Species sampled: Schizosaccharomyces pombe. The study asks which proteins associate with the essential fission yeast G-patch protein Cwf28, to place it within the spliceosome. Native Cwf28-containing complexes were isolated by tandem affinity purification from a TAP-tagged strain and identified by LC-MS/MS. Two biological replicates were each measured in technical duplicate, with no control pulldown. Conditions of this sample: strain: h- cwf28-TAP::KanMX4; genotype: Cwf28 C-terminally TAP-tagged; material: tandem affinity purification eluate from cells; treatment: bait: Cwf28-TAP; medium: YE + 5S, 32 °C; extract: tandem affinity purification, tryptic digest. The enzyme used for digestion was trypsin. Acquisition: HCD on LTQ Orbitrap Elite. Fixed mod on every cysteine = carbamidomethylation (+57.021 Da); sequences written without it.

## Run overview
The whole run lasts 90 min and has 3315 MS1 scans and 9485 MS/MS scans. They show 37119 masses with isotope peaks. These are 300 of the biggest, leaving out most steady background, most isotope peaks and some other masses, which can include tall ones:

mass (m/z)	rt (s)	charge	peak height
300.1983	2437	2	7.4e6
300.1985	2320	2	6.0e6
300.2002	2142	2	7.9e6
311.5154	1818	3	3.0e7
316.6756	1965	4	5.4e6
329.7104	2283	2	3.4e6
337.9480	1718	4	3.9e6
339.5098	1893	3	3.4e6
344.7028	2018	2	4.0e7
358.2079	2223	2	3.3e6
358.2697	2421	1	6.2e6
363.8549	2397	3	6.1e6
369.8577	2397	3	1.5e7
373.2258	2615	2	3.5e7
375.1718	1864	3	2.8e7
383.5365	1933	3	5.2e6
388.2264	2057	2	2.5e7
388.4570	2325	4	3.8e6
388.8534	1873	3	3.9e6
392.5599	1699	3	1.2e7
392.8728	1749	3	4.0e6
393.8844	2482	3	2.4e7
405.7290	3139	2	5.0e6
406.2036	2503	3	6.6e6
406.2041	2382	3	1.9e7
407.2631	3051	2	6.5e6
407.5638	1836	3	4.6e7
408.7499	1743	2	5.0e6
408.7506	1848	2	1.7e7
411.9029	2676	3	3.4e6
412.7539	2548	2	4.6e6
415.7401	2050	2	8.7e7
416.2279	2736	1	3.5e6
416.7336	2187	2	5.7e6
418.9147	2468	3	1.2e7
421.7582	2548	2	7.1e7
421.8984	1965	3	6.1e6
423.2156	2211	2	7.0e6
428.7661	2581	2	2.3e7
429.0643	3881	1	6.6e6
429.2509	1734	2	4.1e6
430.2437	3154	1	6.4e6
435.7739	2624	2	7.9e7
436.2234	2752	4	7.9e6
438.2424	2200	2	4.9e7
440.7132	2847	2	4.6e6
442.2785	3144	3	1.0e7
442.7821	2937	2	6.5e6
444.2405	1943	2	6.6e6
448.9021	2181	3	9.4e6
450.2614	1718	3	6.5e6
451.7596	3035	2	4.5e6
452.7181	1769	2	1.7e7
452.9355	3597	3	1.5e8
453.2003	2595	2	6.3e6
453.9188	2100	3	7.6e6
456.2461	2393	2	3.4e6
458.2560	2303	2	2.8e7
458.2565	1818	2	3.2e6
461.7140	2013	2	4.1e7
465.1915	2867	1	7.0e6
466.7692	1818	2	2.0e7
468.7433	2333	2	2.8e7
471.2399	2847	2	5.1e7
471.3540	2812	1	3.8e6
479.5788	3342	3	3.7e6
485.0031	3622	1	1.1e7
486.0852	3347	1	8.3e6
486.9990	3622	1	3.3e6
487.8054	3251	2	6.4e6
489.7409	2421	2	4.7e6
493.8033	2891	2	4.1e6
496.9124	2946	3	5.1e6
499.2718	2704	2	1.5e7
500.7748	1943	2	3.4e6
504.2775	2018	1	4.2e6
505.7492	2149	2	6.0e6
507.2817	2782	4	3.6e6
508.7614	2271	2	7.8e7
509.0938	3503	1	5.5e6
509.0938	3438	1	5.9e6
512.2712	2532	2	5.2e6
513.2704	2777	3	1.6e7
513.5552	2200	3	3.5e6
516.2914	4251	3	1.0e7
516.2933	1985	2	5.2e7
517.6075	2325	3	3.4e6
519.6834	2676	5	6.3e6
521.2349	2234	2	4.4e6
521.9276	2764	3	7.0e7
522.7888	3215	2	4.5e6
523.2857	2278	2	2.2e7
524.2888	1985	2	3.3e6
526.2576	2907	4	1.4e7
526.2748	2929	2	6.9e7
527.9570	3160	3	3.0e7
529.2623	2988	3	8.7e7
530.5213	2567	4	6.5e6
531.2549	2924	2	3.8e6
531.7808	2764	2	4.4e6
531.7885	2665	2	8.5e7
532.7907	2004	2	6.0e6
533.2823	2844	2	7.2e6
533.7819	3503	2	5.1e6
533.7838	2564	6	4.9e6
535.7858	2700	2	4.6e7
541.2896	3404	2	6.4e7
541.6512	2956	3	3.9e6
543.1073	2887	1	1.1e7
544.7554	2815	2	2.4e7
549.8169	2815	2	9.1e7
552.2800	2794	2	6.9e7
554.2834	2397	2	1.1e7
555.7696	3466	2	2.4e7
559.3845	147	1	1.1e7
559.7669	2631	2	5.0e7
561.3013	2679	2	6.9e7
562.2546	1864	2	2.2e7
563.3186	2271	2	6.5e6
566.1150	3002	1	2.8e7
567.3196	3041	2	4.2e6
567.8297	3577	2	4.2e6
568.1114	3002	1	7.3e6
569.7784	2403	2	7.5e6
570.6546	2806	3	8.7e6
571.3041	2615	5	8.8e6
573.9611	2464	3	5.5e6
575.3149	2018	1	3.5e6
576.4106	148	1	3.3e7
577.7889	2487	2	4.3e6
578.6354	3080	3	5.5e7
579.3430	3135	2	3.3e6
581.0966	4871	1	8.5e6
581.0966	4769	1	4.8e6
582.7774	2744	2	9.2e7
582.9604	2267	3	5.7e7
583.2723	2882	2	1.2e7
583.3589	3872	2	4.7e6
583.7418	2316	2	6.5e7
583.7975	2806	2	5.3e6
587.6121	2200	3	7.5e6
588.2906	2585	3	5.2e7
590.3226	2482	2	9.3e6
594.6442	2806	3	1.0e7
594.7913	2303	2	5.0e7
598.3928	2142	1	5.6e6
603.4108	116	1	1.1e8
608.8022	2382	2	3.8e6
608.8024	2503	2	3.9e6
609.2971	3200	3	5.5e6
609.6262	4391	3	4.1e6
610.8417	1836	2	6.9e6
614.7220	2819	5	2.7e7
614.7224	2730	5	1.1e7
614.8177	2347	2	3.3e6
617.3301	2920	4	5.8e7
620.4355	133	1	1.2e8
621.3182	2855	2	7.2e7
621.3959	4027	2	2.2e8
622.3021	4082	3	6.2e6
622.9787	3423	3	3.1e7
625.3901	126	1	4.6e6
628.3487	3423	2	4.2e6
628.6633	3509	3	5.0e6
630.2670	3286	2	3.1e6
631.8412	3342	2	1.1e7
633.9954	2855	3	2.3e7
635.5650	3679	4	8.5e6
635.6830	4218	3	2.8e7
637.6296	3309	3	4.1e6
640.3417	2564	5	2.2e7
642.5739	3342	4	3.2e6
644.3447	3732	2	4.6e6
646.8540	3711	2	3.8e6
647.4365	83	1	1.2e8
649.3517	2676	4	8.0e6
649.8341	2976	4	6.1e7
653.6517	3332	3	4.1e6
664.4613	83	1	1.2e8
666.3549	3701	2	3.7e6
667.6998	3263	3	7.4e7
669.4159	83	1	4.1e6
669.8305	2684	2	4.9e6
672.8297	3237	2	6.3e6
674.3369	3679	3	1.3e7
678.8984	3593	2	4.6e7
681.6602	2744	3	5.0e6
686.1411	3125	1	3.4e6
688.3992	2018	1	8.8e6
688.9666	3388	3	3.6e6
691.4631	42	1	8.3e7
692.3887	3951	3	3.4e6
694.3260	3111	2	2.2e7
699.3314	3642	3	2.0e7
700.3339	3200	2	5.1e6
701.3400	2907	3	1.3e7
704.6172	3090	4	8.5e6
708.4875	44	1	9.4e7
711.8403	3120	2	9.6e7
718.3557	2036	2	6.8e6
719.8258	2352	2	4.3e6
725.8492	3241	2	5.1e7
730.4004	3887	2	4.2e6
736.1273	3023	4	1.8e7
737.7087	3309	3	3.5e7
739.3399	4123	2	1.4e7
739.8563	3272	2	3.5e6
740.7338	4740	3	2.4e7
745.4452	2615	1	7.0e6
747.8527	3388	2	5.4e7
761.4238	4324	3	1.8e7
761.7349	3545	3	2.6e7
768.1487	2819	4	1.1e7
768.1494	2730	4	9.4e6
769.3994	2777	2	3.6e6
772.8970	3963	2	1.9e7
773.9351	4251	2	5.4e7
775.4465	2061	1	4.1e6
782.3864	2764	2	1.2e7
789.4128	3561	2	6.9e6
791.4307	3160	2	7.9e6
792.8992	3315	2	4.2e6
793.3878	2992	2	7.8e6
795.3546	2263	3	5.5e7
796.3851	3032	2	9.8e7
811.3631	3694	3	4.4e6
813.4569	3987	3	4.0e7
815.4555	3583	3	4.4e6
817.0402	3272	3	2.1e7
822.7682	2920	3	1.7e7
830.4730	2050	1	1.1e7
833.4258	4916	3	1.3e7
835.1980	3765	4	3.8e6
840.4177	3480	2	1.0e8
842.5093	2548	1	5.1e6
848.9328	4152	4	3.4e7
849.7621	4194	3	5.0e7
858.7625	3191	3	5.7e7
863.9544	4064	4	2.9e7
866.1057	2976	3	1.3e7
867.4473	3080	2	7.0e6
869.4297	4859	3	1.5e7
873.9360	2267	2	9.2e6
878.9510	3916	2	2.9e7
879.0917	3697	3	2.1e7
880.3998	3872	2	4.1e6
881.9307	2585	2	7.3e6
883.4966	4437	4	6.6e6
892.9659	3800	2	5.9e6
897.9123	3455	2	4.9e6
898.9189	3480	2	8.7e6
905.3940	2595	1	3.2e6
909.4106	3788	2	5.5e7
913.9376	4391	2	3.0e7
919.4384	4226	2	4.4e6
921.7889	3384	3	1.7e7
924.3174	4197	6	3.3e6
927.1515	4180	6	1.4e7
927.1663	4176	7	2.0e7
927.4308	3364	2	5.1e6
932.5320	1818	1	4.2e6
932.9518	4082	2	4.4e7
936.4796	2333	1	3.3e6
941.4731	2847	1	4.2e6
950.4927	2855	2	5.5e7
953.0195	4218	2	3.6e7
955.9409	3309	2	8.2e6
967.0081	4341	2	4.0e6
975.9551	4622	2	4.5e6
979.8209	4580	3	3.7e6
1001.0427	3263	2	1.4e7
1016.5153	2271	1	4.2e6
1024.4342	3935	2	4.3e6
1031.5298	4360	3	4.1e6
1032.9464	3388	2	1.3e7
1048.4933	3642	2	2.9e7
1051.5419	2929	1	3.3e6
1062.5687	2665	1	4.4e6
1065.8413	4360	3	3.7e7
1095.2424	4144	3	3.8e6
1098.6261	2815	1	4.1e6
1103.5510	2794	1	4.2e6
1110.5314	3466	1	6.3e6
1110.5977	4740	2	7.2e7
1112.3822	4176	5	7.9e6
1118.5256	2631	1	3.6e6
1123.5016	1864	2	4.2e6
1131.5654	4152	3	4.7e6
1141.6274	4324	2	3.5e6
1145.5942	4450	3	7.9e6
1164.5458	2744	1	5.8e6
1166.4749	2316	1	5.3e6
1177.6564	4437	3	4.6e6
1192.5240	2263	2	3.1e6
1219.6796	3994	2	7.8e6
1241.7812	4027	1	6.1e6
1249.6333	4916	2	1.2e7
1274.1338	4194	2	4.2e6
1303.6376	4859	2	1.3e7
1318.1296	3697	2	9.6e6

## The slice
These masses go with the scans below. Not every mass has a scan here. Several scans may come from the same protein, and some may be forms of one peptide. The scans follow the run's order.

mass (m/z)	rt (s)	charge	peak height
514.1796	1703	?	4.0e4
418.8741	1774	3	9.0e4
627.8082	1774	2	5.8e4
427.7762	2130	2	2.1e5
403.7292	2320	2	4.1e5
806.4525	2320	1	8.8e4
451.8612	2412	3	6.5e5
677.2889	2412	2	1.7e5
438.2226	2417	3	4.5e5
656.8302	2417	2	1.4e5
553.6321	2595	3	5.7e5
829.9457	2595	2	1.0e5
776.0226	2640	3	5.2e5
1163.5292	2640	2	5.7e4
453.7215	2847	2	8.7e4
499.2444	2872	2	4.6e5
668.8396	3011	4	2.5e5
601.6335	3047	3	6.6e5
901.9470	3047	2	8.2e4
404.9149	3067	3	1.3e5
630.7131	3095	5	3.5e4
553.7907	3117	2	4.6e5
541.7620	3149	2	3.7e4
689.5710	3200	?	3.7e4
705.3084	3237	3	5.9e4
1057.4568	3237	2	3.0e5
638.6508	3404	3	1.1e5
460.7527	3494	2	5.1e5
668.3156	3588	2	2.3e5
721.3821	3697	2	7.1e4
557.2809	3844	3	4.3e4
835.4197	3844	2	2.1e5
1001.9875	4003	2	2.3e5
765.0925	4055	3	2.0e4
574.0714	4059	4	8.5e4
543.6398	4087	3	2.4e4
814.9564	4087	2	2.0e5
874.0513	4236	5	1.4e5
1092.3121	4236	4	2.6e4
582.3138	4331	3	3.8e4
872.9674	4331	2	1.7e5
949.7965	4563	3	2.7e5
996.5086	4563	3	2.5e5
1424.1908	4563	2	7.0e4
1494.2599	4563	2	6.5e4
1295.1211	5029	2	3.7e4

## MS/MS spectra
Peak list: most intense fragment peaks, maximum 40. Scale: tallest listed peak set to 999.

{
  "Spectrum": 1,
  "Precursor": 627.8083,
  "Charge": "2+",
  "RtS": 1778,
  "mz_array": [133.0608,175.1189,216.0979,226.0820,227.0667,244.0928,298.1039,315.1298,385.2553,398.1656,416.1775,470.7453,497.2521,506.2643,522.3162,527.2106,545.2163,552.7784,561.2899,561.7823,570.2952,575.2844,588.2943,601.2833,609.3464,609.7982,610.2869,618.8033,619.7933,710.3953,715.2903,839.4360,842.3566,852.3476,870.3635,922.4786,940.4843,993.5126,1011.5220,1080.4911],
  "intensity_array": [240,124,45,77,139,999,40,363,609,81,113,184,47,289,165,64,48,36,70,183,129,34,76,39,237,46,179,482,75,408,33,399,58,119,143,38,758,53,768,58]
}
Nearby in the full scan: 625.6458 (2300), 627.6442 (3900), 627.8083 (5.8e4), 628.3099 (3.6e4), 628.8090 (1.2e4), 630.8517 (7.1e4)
Leading candidate: DQATETSHPIR
Assignment confidence: 99%
Other contenders: nothing close
From: Pre-mRNA-splicing factor spp42 (spp42, O14187)
Fragment ions: y1 175.12, y3 385.26, y4 522.32, y5 609.35, y6 710.40, y7 839.44, y8 940.48, y8(2+) 470.75, y9 1011.52, y9(2+) 506.26, y10(2+) 570.30, b2 244.09, b3 315.13, b4 416.18, b5 545.22, b8 870.36, b10 1080.49, y8-18 922.48, y9-18 993.51, y10-18(2+) 561.29, y10-17(2+) 561.78, b2-18 226.08, b2-17 227.07, b3-17 298.10, b4-18 398.17, b5-18 527.21, b7-18 715.29, b8-18 852.35, a2 216.10, prec-18(2+) 618.80

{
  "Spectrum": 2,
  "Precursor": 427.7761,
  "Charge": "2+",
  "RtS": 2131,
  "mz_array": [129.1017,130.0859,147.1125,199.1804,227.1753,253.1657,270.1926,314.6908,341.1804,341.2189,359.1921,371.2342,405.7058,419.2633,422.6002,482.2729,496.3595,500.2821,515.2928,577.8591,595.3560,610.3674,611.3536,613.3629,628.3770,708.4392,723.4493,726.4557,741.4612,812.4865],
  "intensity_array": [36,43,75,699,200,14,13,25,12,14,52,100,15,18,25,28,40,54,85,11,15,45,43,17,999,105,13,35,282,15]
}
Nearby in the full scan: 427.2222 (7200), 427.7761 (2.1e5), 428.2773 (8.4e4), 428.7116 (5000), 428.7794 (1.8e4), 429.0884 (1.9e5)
Leading candidate: LILRPDK
Assignment confidence: 99%
Other contenders: nothing close
From: Pre-mRNA-splicing factor spp42 (spp42, O14187)
Fragment ions: y1 147.11, y3 359.19, y4 515.29, y5 628.38, y5(2+) 314.69, y6 741.46, y6(2+) 371.23, b2 227.18, b4 496.36, b6 708.44, y1-18 129.10, y1-17 130.09, y3-18 341.18, y5-18 610.37, y5-17 611.35, y6-18 723.45, a2 199.18, prec-17(2+) 419.26, LR internal 270.19, LRPD internal 482.27

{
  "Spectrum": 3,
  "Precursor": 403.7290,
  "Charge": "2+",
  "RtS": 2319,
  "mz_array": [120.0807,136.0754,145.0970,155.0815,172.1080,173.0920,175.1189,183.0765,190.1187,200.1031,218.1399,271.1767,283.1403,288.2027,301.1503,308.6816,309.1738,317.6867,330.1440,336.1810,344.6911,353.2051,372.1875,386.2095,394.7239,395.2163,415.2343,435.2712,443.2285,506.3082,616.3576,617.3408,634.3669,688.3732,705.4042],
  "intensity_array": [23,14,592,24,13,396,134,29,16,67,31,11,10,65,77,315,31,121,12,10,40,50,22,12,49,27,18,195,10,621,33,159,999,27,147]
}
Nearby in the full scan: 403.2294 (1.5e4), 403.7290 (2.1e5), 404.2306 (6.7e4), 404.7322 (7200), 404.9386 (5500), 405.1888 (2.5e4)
Leading candidate: TAQAFIR
Assignment confidence: 99%
Other contenders: nothing close
From: Pre-mRNA-splicing factor spp42 (spp42, O14187)
Fragment ions: y1 175.12, y2 288.20, y3 435.27, y4 506.31, y5 634.37, y5(2+) 317.69, y6 705.40, y6(2+) 353.21, b2 173.09, b3 301.15, b4 372.19, y2-17 271.18, y5-17 617.34, y5-17(2+) 309.17, y6-17 688.37, y6-17(2+) 344.69, b2-18 155.08, b3-18 283.14, a2 145.10, prec-18(2+) 394.72, prec-17(2+) 395.22, AQ-28 internal 172.11, AQ internal 200.10, imm. F 120.08

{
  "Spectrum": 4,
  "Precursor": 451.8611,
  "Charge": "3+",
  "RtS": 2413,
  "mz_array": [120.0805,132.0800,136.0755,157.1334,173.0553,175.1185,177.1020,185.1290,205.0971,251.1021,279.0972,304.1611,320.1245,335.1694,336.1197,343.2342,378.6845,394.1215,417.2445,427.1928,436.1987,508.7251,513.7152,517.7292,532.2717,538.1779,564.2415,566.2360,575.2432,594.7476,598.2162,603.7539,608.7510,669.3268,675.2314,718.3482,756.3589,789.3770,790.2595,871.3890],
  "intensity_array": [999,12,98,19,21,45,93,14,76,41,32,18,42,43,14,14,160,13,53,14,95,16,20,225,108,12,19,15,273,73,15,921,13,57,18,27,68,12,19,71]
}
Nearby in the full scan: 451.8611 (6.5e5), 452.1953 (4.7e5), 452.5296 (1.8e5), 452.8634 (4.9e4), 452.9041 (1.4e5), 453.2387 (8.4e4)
Leading candidate: FGDYDSHDIER
Assignment confidence: 99%
Other contenders: nothing close
From: Pre-mRNA-splicing factor spp42 (spp42, O14187)
Fragment ions: y1 175.12, y2 304.16, y3 417.24, y4 532.27, y5 669.33, y5(2+) 335.17, y6 756.36, y6(2+) 378.68, y7 871.39, y7(2+) 436.20, y8(2+) 517.73, y9(2+) 575.24, y10(2+) 603.75, b2 205.10, b3 320.12, b5 598.22, y7-18(2+) 427.19, y8-18(2+) 508.73, y9-18(2+) 566.24, y10-18(2+) 594.75, a2 177.10, GD internal 173.06, DY-28 internal 251.10, DY internal 279.10, GDY internal 336.12, DYD internal 394.12, imm. F 120.08, imm. Y 136.08

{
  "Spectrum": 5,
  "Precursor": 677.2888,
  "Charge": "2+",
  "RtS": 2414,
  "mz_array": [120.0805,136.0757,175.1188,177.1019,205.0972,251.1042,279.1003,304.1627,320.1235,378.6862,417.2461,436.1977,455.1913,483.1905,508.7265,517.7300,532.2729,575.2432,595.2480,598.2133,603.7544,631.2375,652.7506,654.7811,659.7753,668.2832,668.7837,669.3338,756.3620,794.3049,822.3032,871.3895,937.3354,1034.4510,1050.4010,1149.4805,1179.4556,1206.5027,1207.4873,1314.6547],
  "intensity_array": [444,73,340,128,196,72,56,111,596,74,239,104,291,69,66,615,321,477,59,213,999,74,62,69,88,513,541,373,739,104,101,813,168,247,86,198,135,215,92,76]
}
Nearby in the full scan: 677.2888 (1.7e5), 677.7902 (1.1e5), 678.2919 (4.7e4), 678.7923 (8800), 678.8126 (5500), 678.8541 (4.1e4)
Same neutral mass as scan 4, in a different charge state and at about the same time. Shared peaks include that scan's y5, y6, y6(2+), y7, y7(2+), y8(2+), y9(2+) and y10(2+).
Leading candidate: FGDYDSHDIER
Assignment confidence: 99%
Other contenders: nothing close
From: Pre-mRNA-splicing factor spp42 (spp42, O14187)
Fragment ions: y1 175.12, y2 304.16, y3 417.25, y4 532.27, y5 669.33, y6 756.36, y6(2+) 378.69, y7 871.39, y7(2+) 436.20, y8 1034.45, y8(2+) 517.73, y9 1149.48, y9(2+) 575.24, y10 1206.50, y10(2+) 603.75, b2 205.10, b3 320.12, b4 483.19, b5 598.21, b7 822.30, b8 937.34, b10 1179.46, y8-18(2+) 508.73, a2 177.10, a4 455.19, a7 794.30, prec-18(2+) 668.28, imm. F 120.08, imm. Y 136.08, prec-18(2+)+i 668.78

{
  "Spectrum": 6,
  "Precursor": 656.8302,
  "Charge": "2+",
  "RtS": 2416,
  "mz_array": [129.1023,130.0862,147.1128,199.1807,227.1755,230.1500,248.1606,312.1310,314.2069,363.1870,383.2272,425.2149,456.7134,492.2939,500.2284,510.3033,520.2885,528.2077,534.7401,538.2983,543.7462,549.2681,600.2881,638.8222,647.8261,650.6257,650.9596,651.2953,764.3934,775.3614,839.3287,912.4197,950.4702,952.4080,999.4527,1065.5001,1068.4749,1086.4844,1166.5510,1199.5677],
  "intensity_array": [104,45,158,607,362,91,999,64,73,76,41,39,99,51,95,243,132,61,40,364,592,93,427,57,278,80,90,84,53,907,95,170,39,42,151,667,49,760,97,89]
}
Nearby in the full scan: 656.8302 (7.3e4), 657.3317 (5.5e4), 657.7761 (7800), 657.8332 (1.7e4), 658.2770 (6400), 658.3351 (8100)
Leading candidate: ILSSHPEWDTK
Assignment confidence: 99%
Other contenders: nothing close
From: Pre-mRNA-splicing factor spp42 (spp42, O14187)
Fragment ions: y1 147.11, y2 248.16, y3 363.19, y4 549.27, y6 775.36, y7 912.42, y7(2+) 456.71, y8 999.45, y8(2+) 500.23, y9 1086.48, y9(2+) 543.75, y10 1199.57, y10(2+) 600.29, b2 227.18, b3 314.21, b5 538.30, b7 764.39, b8 950.47, b9 1065.50, b10 1166.55, y1-18 129.10, y1-17 130.09, y2-18 230.15, y9-18 1068.47, y9-18(2+) 534.74, b4-18 383.23, b5-18 520.29, a2 199.18, a5 510.30, prec-18(2+) 647.83, SSH internal 312.13, LSSH internal 425.21, PEWD internal 528.21

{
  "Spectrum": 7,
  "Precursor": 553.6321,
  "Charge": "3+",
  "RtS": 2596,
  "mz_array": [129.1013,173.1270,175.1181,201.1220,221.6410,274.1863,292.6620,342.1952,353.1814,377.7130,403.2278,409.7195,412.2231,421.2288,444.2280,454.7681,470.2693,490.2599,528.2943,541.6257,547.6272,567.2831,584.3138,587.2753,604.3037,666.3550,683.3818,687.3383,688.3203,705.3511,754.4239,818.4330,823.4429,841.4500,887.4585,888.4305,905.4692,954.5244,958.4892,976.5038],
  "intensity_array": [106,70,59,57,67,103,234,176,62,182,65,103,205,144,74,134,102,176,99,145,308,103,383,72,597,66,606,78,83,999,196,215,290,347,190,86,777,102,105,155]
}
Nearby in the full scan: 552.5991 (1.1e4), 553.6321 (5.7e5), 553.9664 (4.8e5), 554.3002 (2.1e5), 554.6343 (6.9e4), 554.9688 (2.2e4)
Leading candidate: KNNINVASLTNSEVR
Assignment confidence: 99%
Other contenders: nothing close
From: Pre-mRNA-splicing factor spp42 (spp42, O14187)
Fragment ions: y1 175.12, y2 274.19, y3 403.23, y4 490.26, y5 604.30, y6 705.35, y6(2+) 353.18, y7 818.43, y7(2+) 409.72, y8 905.47, y9 976.50, b4 470.27, b5 584.31, b5(2+) 292.66, b6 683.38, b6(2+) 342.20, b7 754.42, b7(2+) 377.71, b8 841.45, b8(2+) 421.23, b9 954.52, b10(2+) 528.29, y5-17 587.28, y6-18 687.34, y6-17 688.32, y8-18 887.46, y8-17 888.43, y8-18(2+) 444.23, y9-18 958.49, b5-17 567.28, b6-17 666.36, b8-18 823.44, b8-18(2+) 412.22, prec-18(3+) 547.63, SL-28 internal 173.13, SL internal 201.12

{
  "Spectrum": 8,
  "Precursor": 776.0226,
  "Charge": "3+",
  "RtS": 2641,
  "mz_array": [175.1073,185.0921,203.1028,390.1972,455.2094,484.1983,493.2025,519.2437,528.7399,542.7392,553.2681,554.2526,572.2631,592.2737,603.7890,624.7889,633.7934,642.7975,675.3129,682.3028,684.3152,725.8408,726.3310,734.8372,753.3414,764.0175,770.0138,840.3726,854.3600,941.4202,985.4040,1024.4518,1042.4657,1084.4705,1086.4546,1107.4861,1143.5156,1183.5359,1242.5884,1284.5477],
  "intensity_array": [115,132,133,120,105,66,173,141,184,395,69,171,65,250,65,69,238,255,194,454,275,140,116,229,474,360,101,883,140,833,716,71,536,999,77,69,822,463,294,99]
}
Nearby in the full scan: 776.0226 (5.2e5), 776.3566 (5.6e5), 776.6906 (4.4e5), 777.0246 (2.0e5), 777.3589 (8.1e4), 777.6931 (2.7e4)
Leading candidate: TTNVHGDEMVVTTTSAYENEK
Assignment confidence: 99%
Other contenders: nothing close
From: Pre-mRNA-splicing factor spp42 (spp42, O14187)
Fragment ions: y3 390.20, y4 519.24, y5 682.30, y6 753.34, y7 840.37, y8 941.42, y9 1042.47, y10 1143.52, y10(2+) 572.26, y11 1242.59, b2 203.10, b5 553.27, b8 854.36, b9 985.40, b9(2+) 493.20, b10 1084.47, b10(2+) 542.74, b11 1183.54, b11(2+) 592.27, b12(2+) 642.80, y9-18 1024.45, b2-18 185.09, b9-18(2+) 484.20, b12-18(2+) 633.79, b13-18(2+) 684.32, b14-18(2+) 734.84, a2 175.11, prec-18(3+) 770.01

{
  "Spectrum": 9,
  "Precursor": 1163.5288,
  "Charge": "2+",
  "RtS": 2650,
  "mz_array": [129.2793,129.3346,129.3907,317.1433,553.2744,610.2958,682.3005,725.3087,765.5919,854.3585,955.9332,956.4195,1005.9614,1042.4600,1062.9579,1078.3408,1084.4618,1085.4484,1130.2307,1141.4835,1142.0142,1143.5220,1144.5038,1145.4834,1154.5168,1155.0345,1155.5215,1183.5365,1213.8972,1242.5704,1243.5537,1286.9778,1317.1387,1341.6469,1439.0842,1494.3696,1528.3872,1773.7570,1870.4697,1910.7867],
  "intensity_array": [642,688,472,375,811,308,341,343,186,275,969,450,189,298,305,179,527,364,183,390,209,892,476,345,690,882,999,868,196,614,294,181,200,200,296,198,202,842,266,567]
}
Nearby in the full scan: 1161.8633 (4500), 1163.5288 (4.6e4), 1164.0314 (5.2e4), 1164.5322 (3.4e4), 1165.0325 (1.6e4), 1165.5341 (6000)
Same neutral mass as scan 8, in a different charge state and at about the same time. Recurring here: scan 8's b5, b8, b10, b11, y5, y9, y10 and y11.
Leading candidate: TTNVHGDEMVVTTTSAYENEK
Assignment confidence: 99%
Other contenders: nothing close
From: Pre-mRNA-splicing factor spp42 (spp42, O14187)
Fragment ions: y5 682.30, y9 1042.46, y10 1143.52, y11 1242.57, y12 1341.65, y16 1773.76, y17(2+) 955.93, b3 317.14, b5 553.27, b6 610.30, b7 725.31, b8 854.36, b10 1084.46, b11 1183.54, prec-18(2+) 1154.52, prec-17(2+) 1155.03

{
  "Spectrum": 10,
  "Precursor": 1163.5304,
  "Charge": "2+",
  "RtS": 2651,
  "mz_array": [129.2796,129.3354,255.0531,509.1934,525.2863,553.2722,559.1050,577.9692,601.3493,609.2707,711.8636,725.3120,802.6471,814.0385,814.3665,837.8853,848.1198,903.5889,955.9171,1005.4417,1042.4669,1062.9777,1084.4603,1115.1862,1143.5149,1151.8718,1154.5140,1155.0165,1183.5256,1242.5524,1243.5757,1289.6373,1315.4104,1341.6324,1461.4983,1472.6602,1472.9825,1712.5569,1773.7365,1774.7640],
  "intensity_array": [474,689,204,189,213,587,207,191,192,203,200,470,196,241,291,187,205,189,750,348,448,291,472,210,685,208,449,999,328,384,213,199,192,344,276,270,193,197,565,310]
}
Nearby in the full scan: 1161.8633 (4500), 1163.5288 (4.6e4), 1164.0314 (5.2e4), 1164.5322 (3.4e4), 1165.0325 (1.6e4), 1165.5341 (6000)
Same neutral mass as scan 8, in a different charge state and at about the same time. The peaks in common include scan 8's b5, b10, b11, y9 and y10.
Leading candidate: TTNVHGDEMVVTTTSAYENEK
Assignment confidence: 90%
Other contenders: nothing close
From: Pre-mRNA-splicing factor spp42 (spp42, O14187)
Fragment ions: y9 1042.47, y10 1143.51, y11 1242.55, y12 1341.63, y13 1472.66, y16 1773.74, y17(2+) 955.92, y18(2+) 1005.44, b5 553.27, b7 725.31, b10 1084.46, b11 1183.53, b16-17(2+) 814.37, prec-18(2+) 1154.51, prec-17(2+) 1155.02

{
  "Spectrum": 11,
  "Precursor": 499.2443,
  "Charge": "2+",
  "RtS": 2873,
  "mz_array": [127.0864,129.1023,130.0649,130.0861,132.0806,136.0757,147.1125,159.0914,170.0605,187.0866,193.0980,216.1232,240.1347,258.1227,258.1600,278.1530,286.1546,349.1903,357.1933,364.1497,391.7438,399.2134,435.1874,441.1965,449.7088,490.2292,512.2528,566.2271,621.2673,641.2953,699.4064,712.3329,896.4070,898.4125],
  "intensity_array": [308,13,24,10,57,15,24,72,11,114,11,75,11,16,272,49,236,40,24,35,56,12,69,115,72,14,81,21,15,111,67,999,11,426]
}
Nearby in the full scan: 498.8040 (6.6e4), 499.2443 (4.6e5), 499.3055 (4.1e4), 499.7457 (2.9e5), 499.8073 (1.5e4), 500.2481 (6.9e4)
Leading candidate: VWAEYAMK
Assignment confidence: 99%
Other contenders: nothing close
From: Pre-mRNA-splicing factor spp42 (spp42, O14187)
Fragment ions: y1 147.11, y2 278.15, y3 349.19, y4 512.25, y5 641.30, y6 712.33, y7 898.41, y7(2+) 449.71, b2 286.15, b3 357.19, y1-18 129.10, y1-17 130.09, y7-17(2+) 441.20, a2 258.16, WA internal 258.12, AEY internal 364.15, AEYA internal 435.19, imm. Y 136.08, imm. W 159.09

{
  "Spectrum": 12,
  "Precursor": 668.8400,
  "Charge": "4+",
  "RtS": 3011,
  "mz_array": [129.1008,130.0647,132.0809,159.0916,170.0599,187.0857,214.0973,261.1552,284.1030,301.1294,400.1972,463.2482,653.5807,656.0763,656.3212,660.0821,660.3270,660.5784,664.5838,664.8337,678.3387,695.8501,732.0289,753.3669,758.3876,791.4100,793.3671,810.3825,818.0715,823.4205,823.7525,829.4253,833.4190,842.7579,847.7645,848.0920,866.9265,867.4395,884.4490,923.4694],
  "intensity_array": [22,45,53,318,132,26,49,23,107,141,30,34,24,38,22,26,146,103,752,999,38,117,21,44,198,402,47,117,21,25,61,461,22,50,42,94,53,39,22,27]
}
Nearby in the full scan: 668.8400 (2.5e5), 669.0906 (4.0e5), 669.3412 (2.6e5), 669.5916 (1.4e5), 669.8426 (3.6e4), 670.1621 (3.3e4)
Leading candidate: WNVSRPSLLNDNRDVLDNTTTNK
Assignment confidence: 99%
Other contenders: nothing close
From: Pre-mRNA-splicing factor spp42 (spp42, O14187)
Fragment ions: y2 261.16, y4 463.25, y6 678.34, y7 793.37, y12(2+) 695.85, y13(2+) 753.37, y14(2+) 810.38, y15(2+) 866.93, y16(2+) 923.47, y20(3+) 758.39, y21(3+) 791.41, y22(3+) 829.43, b2 301.13, b3 400.20, b22(3+) 842.76, y1-18 129.10, y6-18 660.33, b2-17 284.10, prec-17(4+) 664.58, imm. W 159.09, prec-17(4+)+i 664.83

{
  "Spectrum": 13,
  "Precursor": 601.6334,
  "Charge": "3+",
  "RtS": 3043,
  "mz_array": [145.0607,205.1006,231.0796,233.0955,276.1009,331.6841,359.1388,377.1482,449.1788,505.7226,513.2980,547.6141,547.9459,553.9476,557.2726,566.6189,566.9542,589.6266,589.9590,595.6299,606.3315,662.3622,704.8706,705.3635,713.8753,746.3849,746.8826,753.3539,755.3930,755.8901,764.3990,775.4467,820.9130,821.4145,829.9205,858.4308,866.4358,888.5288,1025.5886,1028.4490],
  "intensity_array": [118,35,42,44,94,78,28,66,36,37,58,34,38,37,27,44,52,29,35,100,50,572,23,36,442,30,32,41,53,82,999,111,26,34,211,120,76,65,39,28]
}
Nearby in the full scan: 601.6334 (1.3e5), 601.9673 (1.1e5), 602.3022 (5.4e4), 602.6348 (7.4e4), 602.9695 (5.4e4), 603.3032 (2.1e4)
Leading candidate: SGMTTNGEHLIPNLYR
Assignment confidence: 99%
Other contenders: nothing close
From: Pre-mRNA-splicing factor spp42 (spp42, O14187)
Fragment ions: y5 662.36, y5(2+) 331.68, y6 775.45, y7 888.53, y8 1025.59, y8(2+) 513.30, y10(2+) 606.33, y12(2+) 713.88, y13(2+) 764.40, y14(2+) 829.92, y15(2+) 858.43, b2 145.06, b3 276.10, b4 377.15, b10 1028.45, y12-18(2+) 704.87, y12-17(2+) 705.36, y13-18(2+) 755.39, y13-17(2+) 755.89, y14-18(2+) 820.91, b4-18 359.14, b9-18(2+) 449.18, b10-18(2+) 505.72, prec-18(3+) 595.63, MT-28 internal 205.10, MT internal 233.10, y14-18(2+)+i 821.41

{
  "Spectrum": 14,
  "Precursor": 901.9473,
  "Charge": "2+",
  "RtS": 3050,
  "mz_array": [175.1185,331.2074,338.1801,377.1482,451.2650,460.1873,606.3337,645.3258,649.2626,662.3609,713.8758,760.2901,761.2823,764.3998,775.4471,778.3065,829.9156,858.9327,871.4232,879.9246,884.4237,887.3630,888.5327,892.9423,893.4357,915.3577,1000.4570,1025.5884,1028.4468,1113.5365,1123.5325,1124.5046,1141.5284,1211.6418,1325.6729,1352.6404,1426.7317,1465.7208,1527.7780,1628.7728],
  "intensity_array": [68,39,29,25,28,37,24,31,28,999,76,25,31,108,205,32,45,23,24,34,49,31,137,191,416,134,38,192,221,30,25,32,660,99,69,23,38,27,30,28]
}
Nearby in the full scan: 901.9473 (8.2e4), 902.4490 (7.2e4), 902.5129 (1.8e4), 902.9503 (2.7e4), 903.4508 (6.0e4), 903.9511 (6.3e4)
Same neutral mass as scan 13, in a different charge state and at about the same time. Recurring here: that scan's y5, y6, y7, y8, y10(2+), y12(2+), y13(2+) and y14(2+).
Leading candidate: SGMTTNGEHLIPNLYR
Assignment confidence: 99%
Other contenders: nothing close
From: Pre-mRNA-splicing factor spp42 (spp42, O14187)
Fragment ions: y1 175.12, y2 338.18, y3 451.27, y5 662.36, y6 775.45, y7 888.53, y8 1025.59, y10 1211.64, y10(2+) 606.33, y11 1325.67, y12 1426.73, y12(2+) 713.88, y13 1527.78, y13(2+) 764.40, y14(2+) 829.92, b4 377.15, b7 649.26, b8 778.31, b9 915.36, b10 1028.45, b11 1141.53, b13 1352.64, b14 1465.72, b15 1628.77, y5-17 645.33, b5-18 460.19, b8-18 760.29, b8-17 761.28, b11-18 1123.53, b11-17 1124.50, a9 887.36, a10 1000.46, a11 1113.54, prec-18(2+) 892.94, prec-17(2+) 893.44

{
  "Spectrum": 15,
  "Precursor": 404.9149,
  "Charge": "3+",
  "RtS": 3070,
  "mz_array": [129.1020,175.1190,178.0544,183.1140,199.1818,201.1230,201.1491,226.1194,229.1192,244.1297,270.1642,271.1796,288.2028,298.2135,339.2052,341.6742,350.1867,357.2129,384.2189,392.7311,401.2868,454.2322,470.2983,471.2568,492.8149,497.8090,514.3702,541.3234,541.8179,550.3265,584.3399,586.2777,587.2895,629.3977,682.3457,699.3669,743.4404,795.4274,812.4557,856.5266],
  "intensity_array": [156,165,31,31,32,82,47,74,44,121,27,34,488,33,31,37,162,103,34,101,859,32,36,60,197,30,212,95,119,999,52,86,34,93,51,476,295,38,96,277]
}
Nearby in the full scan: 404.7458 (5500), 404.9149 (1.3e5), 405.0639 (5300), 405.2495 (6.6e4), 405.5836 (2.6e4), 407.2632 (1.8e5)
Leading candidate: LDKINDLILR
Assignment confidence: 99%
Other contenders: nothing close
From: Pre-mRNA-splicing factor spp42 (spp42, O14187)
Fragment ions: y1 175.12, y2 288.20, y3 401.29, y3(2+) 201.15, y4 514.37, y5 629.40, y6 743.44, y7 856.53, y8(2+) 492.81, y9(2+) 550.33, b2 229.12, b3 357.21, b4 470.30, b5 584.34, b6 699.37, b6(2+) 350.19, b7 812.46, y2-17 271.18, y9-18(2+) 541.32, y9-17(2+) 541.82, b3-18 339.21, b6-17 682.35, b6-17(2+) 341.67, b7-17 795.43, a2 201.12, DK internal 244.13, DKIN internal 471.26

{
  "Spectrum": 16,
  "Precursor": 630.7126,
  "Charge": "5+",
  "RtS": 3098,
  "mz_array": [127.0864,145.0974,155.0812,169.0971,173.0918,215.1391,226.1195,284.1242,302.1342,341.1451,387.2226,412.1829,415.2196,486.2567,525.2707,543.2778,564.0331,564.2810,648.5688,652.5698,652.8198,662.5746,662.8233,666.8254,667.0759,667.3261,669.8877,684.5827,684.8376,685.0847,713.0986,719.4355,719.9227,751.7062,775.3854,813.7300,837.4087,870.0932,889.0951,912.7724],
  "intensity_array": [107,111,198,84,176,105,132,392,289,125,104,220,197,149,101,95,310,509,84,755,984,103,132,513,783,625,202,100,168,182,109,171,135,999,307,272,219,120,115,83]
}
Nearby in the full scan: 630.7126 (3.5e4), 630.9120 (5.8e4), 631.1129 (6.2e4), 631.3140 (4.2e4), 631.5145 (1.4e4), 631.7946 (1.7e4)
Leading candidate: ATEIAGPADAPNDFLHFKDQATETSHPIR
Assignment confidence: 90%
Other contenders: nothing close
From: Pre-mRNA-splicing factor spp42 (spp42, O14187)
Fragment ions: y19(3+) 751.71, y20(3+) 775.39, y21(3+) 813.73, y22(3+) 837.41, b2 173.09, b3 302.13, b4 415.22, b5 486.26, b6 543.28, b2-18 155.08, b3-18 284.12, b6-18 525.27, a2 145.10, a4 387.22, AGP internal 226.12, GPAD internal 341.15

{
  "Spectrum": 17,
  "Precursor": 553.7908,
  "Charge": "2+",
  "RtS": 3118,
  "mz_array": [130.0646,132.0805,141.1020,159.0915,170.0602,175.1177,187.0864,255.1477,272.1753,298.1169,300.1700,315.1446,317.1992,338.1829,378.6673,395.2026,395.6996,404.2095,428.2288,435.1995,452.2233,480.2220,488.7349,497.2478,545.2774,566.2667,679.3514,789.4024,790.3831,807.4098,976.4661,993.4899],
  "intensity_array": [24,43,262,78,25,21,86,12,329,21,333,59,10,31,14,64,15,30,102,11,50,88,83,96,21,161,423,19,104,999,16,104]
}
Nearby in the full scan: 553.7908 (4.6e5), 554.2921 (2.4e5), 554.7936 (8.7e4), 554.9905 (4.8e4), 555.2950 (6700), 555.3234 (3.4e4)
Leading candidate: LWQLNNYR
Assignment confidence: 99%
Other contenders: nothing close
From: Pre-mRNA-splicing factor spp42 (spp42, O14187)
Fragment ions: y1 175.12, y2 338.18, y3 452.22, y4 566.27, y5 679.35, y6 807.41, y6(2+) 404.21, y7 993.49, y7(2+) 497.25, b2 300.17, b3 428.23, y3-17 435.20, y6-17 790.38, y6-17(2+) 395.70, y7-17 976.47, y7-17(2+) 488.73, a2 272.18, prec-17(2+) 545.28, WQ internal 315.14, imm. W 159.09

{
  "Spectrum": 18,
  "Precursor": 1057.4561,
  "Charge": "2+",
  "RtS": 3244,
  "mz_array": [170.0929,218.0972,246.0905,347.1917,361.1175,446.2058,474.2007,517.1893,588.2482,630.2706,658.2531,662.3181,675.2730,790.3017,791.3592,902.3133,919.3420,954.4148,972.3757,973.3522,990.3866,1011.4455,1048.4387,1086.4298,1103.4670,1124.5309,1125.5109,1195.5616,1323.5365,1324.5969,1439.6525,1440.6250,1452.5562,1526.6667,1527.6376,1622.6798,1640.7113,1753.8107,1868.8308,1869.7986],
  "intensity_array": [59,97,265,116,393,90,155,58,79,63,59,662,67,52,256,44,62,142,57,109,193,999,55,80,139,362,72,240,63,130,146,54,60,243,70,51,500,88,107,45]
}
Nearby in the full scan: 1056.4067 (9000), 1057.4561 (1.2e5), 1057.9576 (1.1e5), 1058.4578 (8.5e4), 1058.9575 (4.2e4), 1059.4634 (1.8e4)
Leading candidate: NMDINSDEAIGYEPSMAEK
Assignment confidence: 99%
Other contenders: nothing close
From: Pre-mRNA-splicing factor spp42 (spp42, O14187)
Fragment ions: y3 347.19, y6 662.32, y7 791.36, y8 954.41, y9 1011.45, y10 1124.53, y11 1195.56, y12 1324.60, y13 1439.65, y14 1526.67, y15 1640.71, y16 1753.81, y17 1868.83, b2 246.09, b3 361.12, b4 474.20, b5 588.25, b6 675.27, b7 790.30, b8 919.34, b9 990.39, b10 1103.47, b12 1323.54, y15-18 1622.68, b6-17 658.25, b8-17 902.31, b9-18 972.38, b9-17 973.35, b10-17 1086.43, a2 218.10, a4 446.21, prec-18(2+) 1048.44

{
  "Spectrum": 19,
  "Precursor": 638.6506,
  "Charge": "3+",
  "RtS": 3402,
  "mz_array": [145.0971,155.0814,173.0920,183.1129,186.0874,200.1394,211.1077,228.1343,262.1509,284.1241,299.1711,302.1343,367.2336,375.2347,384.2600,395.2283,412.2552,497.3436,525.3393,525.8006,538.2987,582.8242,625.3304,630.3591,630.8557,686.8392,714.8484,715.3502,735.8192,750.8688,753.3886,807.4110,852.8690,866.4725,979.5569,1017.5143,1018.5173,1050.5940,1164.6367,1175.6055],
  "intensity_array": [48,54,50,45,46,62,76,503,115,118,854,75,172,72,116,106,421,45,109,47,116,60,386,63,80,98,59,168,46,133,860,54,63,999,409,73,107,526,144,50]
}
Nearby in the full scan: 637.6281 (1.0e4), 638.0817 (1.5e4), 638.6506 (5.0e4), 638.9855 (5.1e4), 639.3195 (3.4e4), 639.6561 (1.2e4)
Leading candidate: ATEIAGPADAPNDFLHFK
Assignment confidence: 60%
Other contenders: none of these (40%)
From: Pre-mRNA-splicing factor spp42 (spp42, O14187), if the peptide is right
Fragment ions: y8 1017.51, y13(2+) 714.85, b2 173.09, b3 302.13, b2-18 155.08, b3-18 284.12, a2 145.10
Probable co-eluting peptide: INALLQSYISR, charge 2, m/z 639.36; its peaks: b2 228.13, y2 262.15, b3 299.17, y3 375.23, b4 412.26, b5 525.34, y4 538.30, y5 625.33, y6 753.39, y7 866.47, y8 979.56, y9 1050.59, y10 1164.64

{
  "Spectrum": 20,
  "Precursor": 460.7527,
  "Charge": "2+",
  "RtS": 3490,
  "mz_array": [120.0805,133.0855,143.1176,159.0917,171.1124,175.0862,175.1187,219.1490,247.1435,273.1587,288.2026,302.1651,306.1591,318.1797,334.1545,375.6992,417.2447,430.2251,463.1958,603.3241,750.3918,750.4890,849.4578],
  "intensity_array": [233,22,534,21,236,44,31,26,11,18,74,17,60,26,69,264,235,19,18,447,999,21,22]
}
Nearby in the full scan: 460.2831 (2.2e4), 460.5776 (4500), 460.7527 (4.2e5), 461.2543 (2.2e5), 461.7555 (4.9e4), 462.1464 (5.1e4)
Leading candidate: AVFWEIR
Assignment confidence: 99%
Other contenders: nothing close
From: Pre-mRNA-splicing factor spp42 (spp42, O14187)
Fragment ions: y1 175.12, y2 288.20, y3 417.24, y4 603.32, y4(2+) 302.17, y5 750.39, y5(2+) 375.70, y6 849.46, b2 171.11, b3 318.18, a2 143.12, VF-28 internal 219.15, VF internal 247.14, FW-28 internal 306.16, FW internal 334.15, FWE internal 463.20, imm. F 120.08, imm. W 159.09

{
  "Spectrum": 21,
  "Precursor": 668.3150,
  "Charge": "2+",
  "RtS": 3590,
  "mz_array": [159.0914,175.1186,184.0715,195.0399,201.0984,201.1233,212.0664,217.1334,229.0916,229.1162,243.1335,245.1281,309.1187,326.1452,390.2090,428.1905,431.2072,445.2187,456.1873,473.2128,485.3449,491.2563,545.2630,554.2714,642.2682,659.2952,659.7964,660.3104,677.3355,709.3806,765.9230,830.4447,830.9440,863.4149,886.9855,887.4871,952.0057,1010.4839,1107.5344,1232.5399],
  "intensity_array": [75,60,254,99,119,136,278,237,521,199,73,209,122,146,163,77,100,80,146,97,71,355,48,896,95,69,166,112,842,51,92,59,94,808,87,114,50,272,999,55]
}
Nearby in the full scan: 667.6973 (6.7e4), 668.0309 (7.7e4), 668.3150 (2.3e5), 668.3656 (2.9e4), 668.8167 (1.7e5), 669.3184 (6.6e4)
Leading candidate: NNPFWWTSQR
Assignment confidence: 99%
Other contenders: nothing close
From: Pre-mRNA-splicing factor spp42 (spp42, O14187)
Fragment ions: y1 175.12, y3 390.21, y4 491.26, y5 677.34, y6 863.41, y7 1010.48, y8 1107.53, y8(2+) 554.27, b2 229.09, b3 326.15, b4 473.21, b5 659.30, y5-17 660.31, y8-18(2+) 545.26, b2-17 212.07, b3-17 309.12, b4-17 456.19, b5-17 642.27, a2 201.10, a4 445.22, prec-17(2+) 659.80, PF-28 internal 217.13, PF internal 245.13, PFW internal 431.21, imm. W 159.09

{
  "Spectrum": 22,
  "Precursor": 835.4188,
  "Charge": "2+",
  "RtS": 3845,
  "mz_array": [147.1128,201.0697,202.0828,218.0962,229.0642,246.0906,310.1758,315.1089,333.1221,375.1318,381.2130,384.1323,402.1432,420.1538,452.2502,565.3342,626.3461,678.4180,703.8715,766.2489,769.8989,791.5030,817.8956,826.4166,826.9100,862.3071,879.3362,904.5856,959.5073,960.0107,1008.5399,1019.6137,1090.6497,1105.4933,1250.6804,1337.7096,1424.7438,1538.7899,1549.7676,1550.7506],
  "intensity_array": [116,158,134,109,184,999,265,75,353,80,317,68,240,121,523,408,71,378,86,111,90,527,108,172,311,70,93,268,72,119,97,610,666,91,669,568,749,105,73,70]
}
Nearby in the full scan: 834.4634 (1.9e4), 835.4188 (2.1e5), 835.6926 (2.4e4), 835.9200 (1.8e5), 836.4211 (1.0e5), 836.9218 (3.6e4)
Leading candidate: MNSSCADILLLAAYK
Assignment confidence: 99%
Other contenders: nothing close
From: Pre-mRNA-splicing factor spp42 (spp42, O14187)
Fragment ions: y1 147.11, y2 310.18, y3 381.21, y4 452.25, y5 565.33, y6 678.42, y7 791.50, y8 904.59, y9 1019.61, y10 1090.65, y11 1250.68, y12 1337.71, y13 1424.74, y14 1538.79, y14(2+) 769.90, b2 246.09, b3 333.12, b4 420.15, b7 766.25, b8 879.34, b10 1105.49, y13-18(2+) 703.87, b2-17 229.06, b3-18 315.11, b4-18 402.14, b8-17 862.31, a2 218.10, prec-18(2+) 826.42, prec-17(2+) 826.91, NS internal 202.08

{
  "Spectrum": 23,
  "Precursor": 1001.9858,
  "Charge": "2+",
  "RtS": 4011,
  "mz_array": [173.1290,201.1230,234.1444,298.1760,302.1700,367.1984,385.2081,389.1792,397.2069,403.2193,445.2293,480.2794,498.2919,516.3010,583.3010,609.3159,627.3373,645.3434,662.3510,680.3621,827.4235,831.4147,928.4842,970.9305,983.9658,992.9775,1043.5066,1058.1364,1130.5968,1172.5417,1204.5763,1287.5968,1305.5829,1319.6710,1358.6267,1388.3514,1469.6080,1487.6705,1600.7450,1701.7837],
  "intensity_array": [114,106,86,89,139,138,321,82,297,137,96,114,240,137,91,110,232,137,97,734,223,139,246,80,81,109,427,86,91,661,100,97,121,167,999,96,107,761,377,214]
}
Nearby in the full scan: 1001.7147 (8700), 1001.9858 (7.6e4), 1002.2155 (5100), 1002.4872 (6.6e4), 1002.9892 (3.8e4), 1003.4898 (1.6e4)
Leading candidate: SLTTLEWEDTFPSVYSK
Assignment confidence: 99%
Other contenders: nothing close
From: Pre-mRNA-splicing factor spp42 (spp42, O14187)
Fragment ions: y2 234.14, y3 397.21, y5 583.30, y6 680.36, y7 827.42, y8 928.48, y9 1043.51, y10 1172.54, y11 1358.63, y12 1487.67, y13 1600.75, y14 1701.78, b2 201.12, b3 302.17, b4 403.22, b5 516.30, b6 645.34, b7 831.41, y6-18 662.35, b4-18 385.21, b5-18 498.29, b6-18 627.34, b11-18 1305.58, a2 173.13, prec-18(2+) 992.98, TTLE internal 445.23

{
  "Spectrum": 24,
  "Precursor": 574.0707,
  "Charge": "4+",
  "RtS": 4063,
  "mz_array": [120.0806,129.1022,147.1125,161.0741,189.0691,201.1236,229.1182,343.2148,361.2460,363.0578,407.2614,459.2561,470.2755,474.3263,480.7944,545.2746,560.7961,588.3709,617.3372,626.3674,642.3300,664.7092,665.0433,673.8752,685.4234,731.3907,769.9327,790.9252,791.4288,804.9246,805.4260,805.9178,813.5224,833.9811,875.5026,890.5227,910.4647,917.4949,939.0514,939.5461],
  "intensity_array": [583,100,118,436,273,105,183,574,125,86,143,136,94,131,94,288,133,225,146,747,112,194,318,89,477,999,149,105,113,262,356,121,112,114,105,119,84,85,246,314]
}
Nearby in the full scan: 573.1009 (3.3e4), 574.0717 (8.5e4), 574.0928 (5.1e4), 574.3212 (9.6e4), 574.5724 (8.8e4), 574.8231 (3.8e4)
Leading candidate: KGMLDPLEVHLLDFPNITIK
Assignment confidence: 99%
Other contenders: nothing close
From: Pre-mRNA-splicing factor spp42 (spp42, O14187)
Fragment ions: y1 147.11, y3 361.25, y4 474.33, y5 588.37, y6 685.42, y6(2+) 343.21, y13(2+) 769.93, b5 545.27, b6 642.33, b10(2+) 560.80, b11(2+) 617.34, b12(2+) 673.88, b13(2+) 731.39, b14(2+) 804.92, b16(2+) 910.46, y1-18 129.10, GM-28 internal 161.07, GM internal 189.07, LD-28 internal 201.12, LD internal 229.12, imm. F 120.08, b14(2+)+i 805.43

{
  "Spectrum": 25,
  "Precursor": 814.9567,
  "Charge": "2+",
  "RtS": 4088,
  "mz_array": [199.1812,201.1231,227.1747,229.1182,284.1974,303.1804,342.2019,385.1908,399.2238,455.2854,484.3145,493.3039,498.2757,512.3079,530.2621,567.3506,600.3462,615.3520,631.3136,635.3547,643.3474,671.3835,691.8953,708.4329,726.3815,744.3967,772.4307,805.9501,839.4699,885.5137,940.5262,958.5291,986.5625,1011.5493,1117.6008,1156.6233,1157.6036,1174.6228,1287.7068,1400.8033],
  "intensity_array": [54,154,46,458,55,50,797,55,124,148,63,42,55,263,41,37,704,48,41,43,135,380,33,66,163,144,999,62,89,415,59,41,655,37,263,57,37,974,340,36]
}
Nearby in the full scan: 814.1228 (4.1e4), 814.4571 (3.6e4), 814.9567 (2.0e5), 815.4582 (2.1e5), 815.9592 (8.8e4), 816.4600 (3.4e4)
Leading candidate: DIILGMTITAPSLQR
Assignment confidence: 99%
Other contenders: nothing close
From: Pre-mRNA-splicing factor spp42 (spp42, O14187)
Fragment ions: y2 303.18, y5 600.35, y6 671.38, y7 772.43, y8 885.51, y9 986.56, y10 1117.60, y11 1174.62, y12 1287.71, y13 1400.80, b2 229.12, b3 342.20, b4 455.29, b5 512.31, b6 643.35, b7 744.40, b9 958.53, y11-18 1156.62, y11-17 1157.60, y12-18(2+) 635.35, y13-18(2+) 691.90, b7-18 726.38, b8-18 839.47, b10-18 1011.55, a2 201.12, a5 484.31, a6 615.35, prec-18(2+) 805.95, II-28 internal 199.18, II internal 227.17, ILG internal 284.20

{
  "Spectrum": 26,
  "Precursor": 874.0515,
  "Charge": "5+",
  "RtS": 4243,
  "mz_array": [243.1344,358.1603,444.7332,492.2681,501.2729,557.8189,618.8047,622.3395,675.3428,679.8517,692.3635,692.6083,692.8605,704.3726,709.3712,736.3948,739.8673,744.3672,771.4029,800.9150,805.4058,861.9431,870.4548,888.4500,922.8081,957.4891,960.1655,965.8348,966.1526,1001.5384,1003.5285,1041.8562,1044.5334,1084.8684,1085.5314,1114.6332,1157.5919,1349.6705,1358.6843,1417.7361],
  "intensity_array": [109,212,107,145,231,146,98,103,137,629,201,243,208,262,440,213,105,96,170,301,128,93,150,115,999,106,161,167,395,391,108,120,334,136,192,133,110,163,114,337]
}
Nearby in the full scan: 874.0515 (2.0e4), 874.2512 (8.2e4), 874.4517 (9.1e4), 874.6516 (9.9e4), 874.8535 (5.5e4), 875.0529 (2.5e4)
Leading candidate: LPHDLQPSILEDLEPLGWIHTQSSELPYLSSVDVTTHAK
Assignment confidence: 90%
Other contenders: nothing close
From: Pre-mRNA-splicing factor spp42 (spp42, O14187)
Fragment ions: y7 771.40, y8 870.45, y9 957.49, y10 1044.53, y13 1417.74, y13(2+) 709.37, y25(3+) 922.81, y26(3+) 965.83, y27(3+) 1003.53, y28(3+) 1041.86, y29(3+) 1084.87, b6 704.37, b8 888.45, b8(2+) 444.73, b9 1001.54, b9(2+) 501.27, b10 1114.63, b10(2+) 557.82, b11(2+) 622.34, b12 1358.68, b12(2+) 679.85, b13(2+) 736.39, b14(2+) 800.92, b9-18(2+) 492.27, LE internal 243.13, LED internal 358.16

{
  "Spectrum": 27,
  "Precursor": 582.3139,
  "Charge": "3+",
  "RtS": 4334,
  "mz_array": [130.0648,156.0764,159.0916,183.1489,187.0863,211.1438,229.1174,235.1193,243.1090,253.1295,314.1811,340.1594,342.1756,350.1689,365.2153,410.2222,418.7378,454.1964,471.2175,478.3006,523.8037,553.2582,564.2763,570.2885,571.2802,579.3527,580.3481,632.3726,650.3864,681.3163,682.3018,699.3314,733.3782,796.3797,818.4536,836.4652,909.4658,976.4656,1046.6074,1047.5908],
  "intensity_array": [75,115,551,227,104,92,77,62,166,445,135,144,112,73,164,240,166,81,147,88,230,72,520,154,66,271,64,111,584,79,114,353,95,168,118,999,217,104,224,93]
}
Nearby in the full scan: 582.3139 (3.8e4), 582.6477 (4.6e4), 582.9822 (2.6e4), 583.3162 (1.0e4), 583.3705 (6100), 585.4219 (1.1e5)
Leading candidate: AGNVEVEPIWATIFAK
Assignment confidence: 95%
Other contenders: AANVDVEPIWATIFAK (5%)
The evidence is split between these peptides.
From: Large ribosomal subunit protein P1C (rpp103, Q9UU78)
Fragment ions (best match): y3 365.22, y4 478.30, y5 579.35, y6 650.39, y7 836.47, y7(2+) 418.74, y9 1046.61, y9(2+) 523.80, b3 243.11, b4 342.18, b5 471.22, b6 570.29, b7 699.33, b8 796.38, b9 909.47, y6-18 632.37, y7-18 818.45, y7-17(2+) 410.22, b5-17 454.20, b6-17 553.26, b7-18 681.32, b7-17 682.30, a4 314.18, PI-28 internal 183.15, PI internal 211.14, VE internal 229.12, imm. W 159.09

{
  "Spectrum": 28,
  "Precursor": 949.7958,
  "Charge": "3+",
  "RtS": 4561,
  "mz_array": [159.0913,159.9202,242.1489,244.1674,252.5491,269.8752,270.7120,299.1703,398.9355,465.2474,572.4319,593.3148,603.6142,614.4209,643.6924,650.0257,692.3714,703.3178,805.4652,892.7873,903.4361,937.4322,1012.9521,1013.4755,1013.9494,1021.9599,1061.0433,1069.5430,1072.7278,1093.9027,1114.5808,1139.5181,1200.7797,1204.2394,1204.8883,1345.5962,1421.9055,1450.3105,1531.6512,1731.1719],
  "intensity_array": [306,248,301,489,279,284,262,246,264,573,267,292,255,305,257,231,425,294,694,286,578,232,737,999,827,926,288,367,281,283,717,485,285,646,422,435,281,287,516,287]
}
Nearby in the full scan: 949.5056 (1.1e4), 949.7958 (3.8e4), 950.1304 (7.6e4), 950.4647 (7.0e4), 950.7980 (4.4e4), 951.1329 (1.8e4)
Leading candidate: IQGFFLVPEEGVWNYNFNGASFSPK
Assignment confidence: 90%
Other contenders: nothing close
From: Pre-mRNA-splicing factor spp42 (spp42, O14187)
Fragment ions: y2 244.17, y12 1345.60, y18(2+) 1021.96, b2 242.15, b3 299.17, b5 593.31, b7 805.47, y9-17 937.43, y18-18(2+) 1012.95, GFFL internal 465.25, imm. W 159.09

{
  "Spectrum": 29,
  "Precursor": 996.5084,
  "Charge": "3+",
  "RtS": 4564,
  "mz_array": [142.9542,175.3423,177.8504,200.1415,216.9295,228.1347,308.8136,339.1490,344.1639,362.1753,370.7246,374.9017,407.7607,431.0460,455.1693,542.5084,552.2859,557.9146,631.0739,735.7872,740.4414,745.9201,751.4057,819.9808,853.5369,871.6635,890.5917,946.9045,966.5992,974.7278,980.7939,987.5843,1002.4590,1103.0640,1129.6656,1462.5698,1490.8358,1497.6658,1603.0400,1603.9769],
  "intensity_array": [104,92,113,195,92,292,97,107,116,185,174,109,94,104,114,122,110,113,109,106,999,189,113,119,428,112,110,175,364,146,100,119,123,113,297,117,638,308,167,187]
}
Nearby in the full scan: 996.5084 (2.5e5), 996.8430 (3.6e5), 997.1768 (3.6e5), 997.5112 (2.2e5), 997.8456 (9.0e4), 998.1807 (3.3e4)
Leading candidate: NIYVNSDNISETFPYTYILPQNLLR
Assignment confidence: 90%
Other contenders: nothing close
From: Pre-mRNA-splicing factor spp42 (spp42, O14187)
Fragment ions: y6 740.44, y6(2+) 370.72, y7 853.54, y8 966.60, y9 1129.67, y12 1490.84, y12(2+) 745.92, b2 228.13, b13 1497.67, a2 200.14, PYTYIL internal 751.41

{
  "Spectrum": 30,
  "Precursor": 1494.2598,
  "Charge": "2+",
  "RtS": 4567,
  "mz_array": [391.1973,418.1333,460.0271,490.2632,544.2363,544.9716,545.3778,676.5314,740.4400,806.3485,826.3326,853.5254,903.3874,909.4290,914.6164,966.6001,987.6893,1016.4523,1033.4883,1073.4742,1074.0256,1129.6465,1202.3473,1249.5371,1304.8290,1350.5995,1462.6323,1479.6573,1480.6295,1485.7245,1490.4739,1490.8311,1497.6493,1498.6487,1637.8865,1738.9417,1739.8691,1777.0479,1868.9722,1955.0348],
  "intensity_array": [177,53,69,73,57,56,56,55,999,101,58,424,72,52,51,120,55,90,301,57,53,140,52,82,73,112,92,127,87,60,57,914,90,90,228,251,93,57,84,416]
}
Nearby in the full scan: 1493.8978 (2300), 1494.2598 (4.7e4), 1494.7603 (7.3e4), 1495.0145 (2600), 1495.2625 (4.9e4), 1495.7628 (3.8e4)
The same neutral mass as scan 29, in a different charge state and at about the same time. Recurring here: scan 29's b13, y6, y7, y8, y9 and y12.
Leading candidate: NIYVNSDNISETFPYTYILPQNLLR
Assignment confidence: 90%
Other contenders: nothing close
From: Pre-mRNA-splicing factor spp42 (spp42, O14187)
Fragment ions: y6 740.44, y7 853.53, y8 966.60, y9 1129.65, y12 1490.83, y13 1637.89, y14 1738.94, y16 1955.03, b3 391.20, b4 490.26, b7 806.35, b9 1033.49, b12 1350.60, b13 1497.65, b8-17 903.39, b9-17 1016.45, b13-18 1479.66, b13-17 1480.63, prec-17(2+) 1485.72, b13+i 1498.65

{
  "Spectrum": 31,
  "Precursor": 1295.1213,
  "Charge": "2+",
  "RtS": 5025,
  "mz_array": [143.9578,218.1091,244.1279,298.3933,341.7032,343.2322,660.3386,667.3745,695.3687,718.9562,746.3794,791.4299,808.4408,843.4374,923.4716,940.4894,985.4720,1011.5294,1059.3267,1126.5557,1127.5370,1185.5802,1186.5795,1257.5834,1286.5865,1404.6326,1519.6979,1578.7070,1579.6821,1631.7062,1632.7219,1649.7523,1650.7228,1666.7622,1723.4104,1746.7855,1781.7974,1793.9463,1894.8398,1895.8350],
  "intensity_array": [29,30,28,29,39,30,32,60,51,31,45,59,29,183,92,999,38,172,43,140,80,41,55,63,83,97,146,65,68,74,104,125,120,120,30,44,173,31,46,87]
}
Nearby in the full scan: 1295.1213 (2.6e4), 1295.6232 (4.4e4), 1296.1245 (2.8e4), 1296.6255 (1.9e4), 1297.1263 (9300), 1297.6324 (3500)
Leading candidate: no reliable match

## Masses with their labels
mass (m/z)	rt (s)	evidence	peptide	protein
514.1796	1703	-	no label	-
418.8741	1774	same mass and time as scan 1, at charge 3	DQATETSHPIR	spp42
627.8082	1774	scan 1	DQATETSHPIR	spp42
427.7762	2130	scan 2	LILRPDK	spp42
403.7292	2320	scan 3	TAQAFIR	spp42
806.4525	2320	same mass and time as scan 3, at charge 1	TAQAFIR	spp42
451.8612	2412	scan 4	FGDYDSHDIER	spp42
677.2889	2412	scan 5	FGDYDSHDIER	spp42
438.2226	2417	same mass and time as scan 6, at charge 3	ILSSHPEWDTK	spp42
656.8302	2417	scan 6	ILSSHPEWDTK	spp42
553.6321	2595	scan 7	KNNINVASLTNSEVR	spp42
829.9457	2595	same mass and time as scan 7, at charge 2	KNNINVASLTNSEVR	spp42
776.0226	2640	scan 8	TTNVHGDEMVVTTTSAYENEK	spp42
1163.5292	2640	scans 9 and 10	TTNVHGDEMVVTTTSAYENEK	spp42
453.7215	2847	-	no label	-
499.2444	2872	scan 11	VWAEYAMK	spp42
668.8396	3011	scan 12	WNVSRPSLLNDNRDVLDNTTTNK	spp42
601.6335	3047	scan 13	SGMTTNGEHLIPNLYR	spp42
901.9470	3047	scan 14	SGMTTNGEHLIPNLYR	spp42
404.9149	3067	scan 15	LDKINDLILR	spp42
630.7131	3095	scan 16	ATEIAGPADAPNDFLHFKDQATETSHPIR	spp42
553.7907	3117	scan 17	LWQLNNYR	spp42
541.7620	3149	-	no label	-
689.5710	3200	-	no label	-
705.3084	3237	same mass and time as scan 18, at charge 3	NMDINSDEAIGYEPSMAEK	spp42
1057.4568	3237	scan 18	NMDINSDEAIGYEPSMAEK	spp42
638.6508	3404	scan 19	ATEIAGPADAPNDFLHFK (uncertain)	spp42, if the peptide is right
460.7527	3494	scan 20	AVFWEIR	spp42
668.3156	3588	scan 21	NNPFWWTSQR	spp42
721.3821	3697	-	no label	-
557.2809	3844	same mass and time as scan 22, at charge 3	MNSSCADILLLAAYK	spp42
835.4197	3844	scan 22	MNSSCADILLLAAYK	spp42
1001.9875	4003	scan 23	SLTTLEWEDTFPSVYSK	spp42
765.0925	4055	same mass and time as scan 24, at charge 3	KGMLDPLEVHLLDFPNITIK	spp42
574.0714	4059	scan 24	KGMLDPLEVHLLDFPNITIK	spp42
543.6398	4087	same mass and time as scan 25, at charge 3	DIILGMTITAPSLQR	spp42
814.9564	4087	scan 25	DIILGMTITAPSLQR	spp42
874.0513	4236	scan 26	LPHDLQPSILEDLEPLGWIHTQSSELPYLSSVDVTTHAK	spp42
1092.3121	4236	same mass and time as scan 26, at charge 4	LPHDLQPSILEDLEPLGWIHTQSSELPYLSSVDVTTHAK	spp42
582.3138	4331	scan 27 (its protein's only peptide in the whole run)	AGNVEVEPIWATIFAK	rpp103 (rests on one peptide)
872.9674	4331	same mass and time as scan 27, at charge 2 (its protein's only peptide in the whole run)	AGNVEVEPIWATIFAK	rpp103 (rests on one peptide)
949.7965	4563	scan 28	IQGFFLVPEEGVWNYNFNGASFSPK	spp42
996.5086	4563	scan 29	NIYVNSDNISETFPYTYILPQNLLR	spp42
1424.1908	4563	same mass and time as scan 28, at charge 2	IQGFFLVPEEGVWNYNFNGASFSPK	spp42
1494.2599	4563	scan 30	NIYVNSDNISETFPYTYILPQNLLR	spp42
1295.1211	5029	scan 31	no label	-

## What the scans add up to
- Scans 1, 2, 3, 4, 5, 6, 7, 8, 9, 10, 11, 12, 13, 14, 15, 16, 17, 18, 20, 21, 22, 23, 24, 25, 26, 28, 29 and 30: 23 peptides of Pre-mRNA-splicing factor spp42 (spp42, O14187). These scans cover residues 1081-1109, 1177-1183, 1189-1205, 1249-1255, 1379-1394, 1409-1416, 1474-1483, 1488-1495, 1646-1683, 1692-1702, 1890-1909, 1923-1932, 1976-1982, 2018-2047, 2070-2090, 2113-2137, 2188-2237, 2268-2286 and 2295-2319 of its 2363 residues. Scan 19 may belong here too.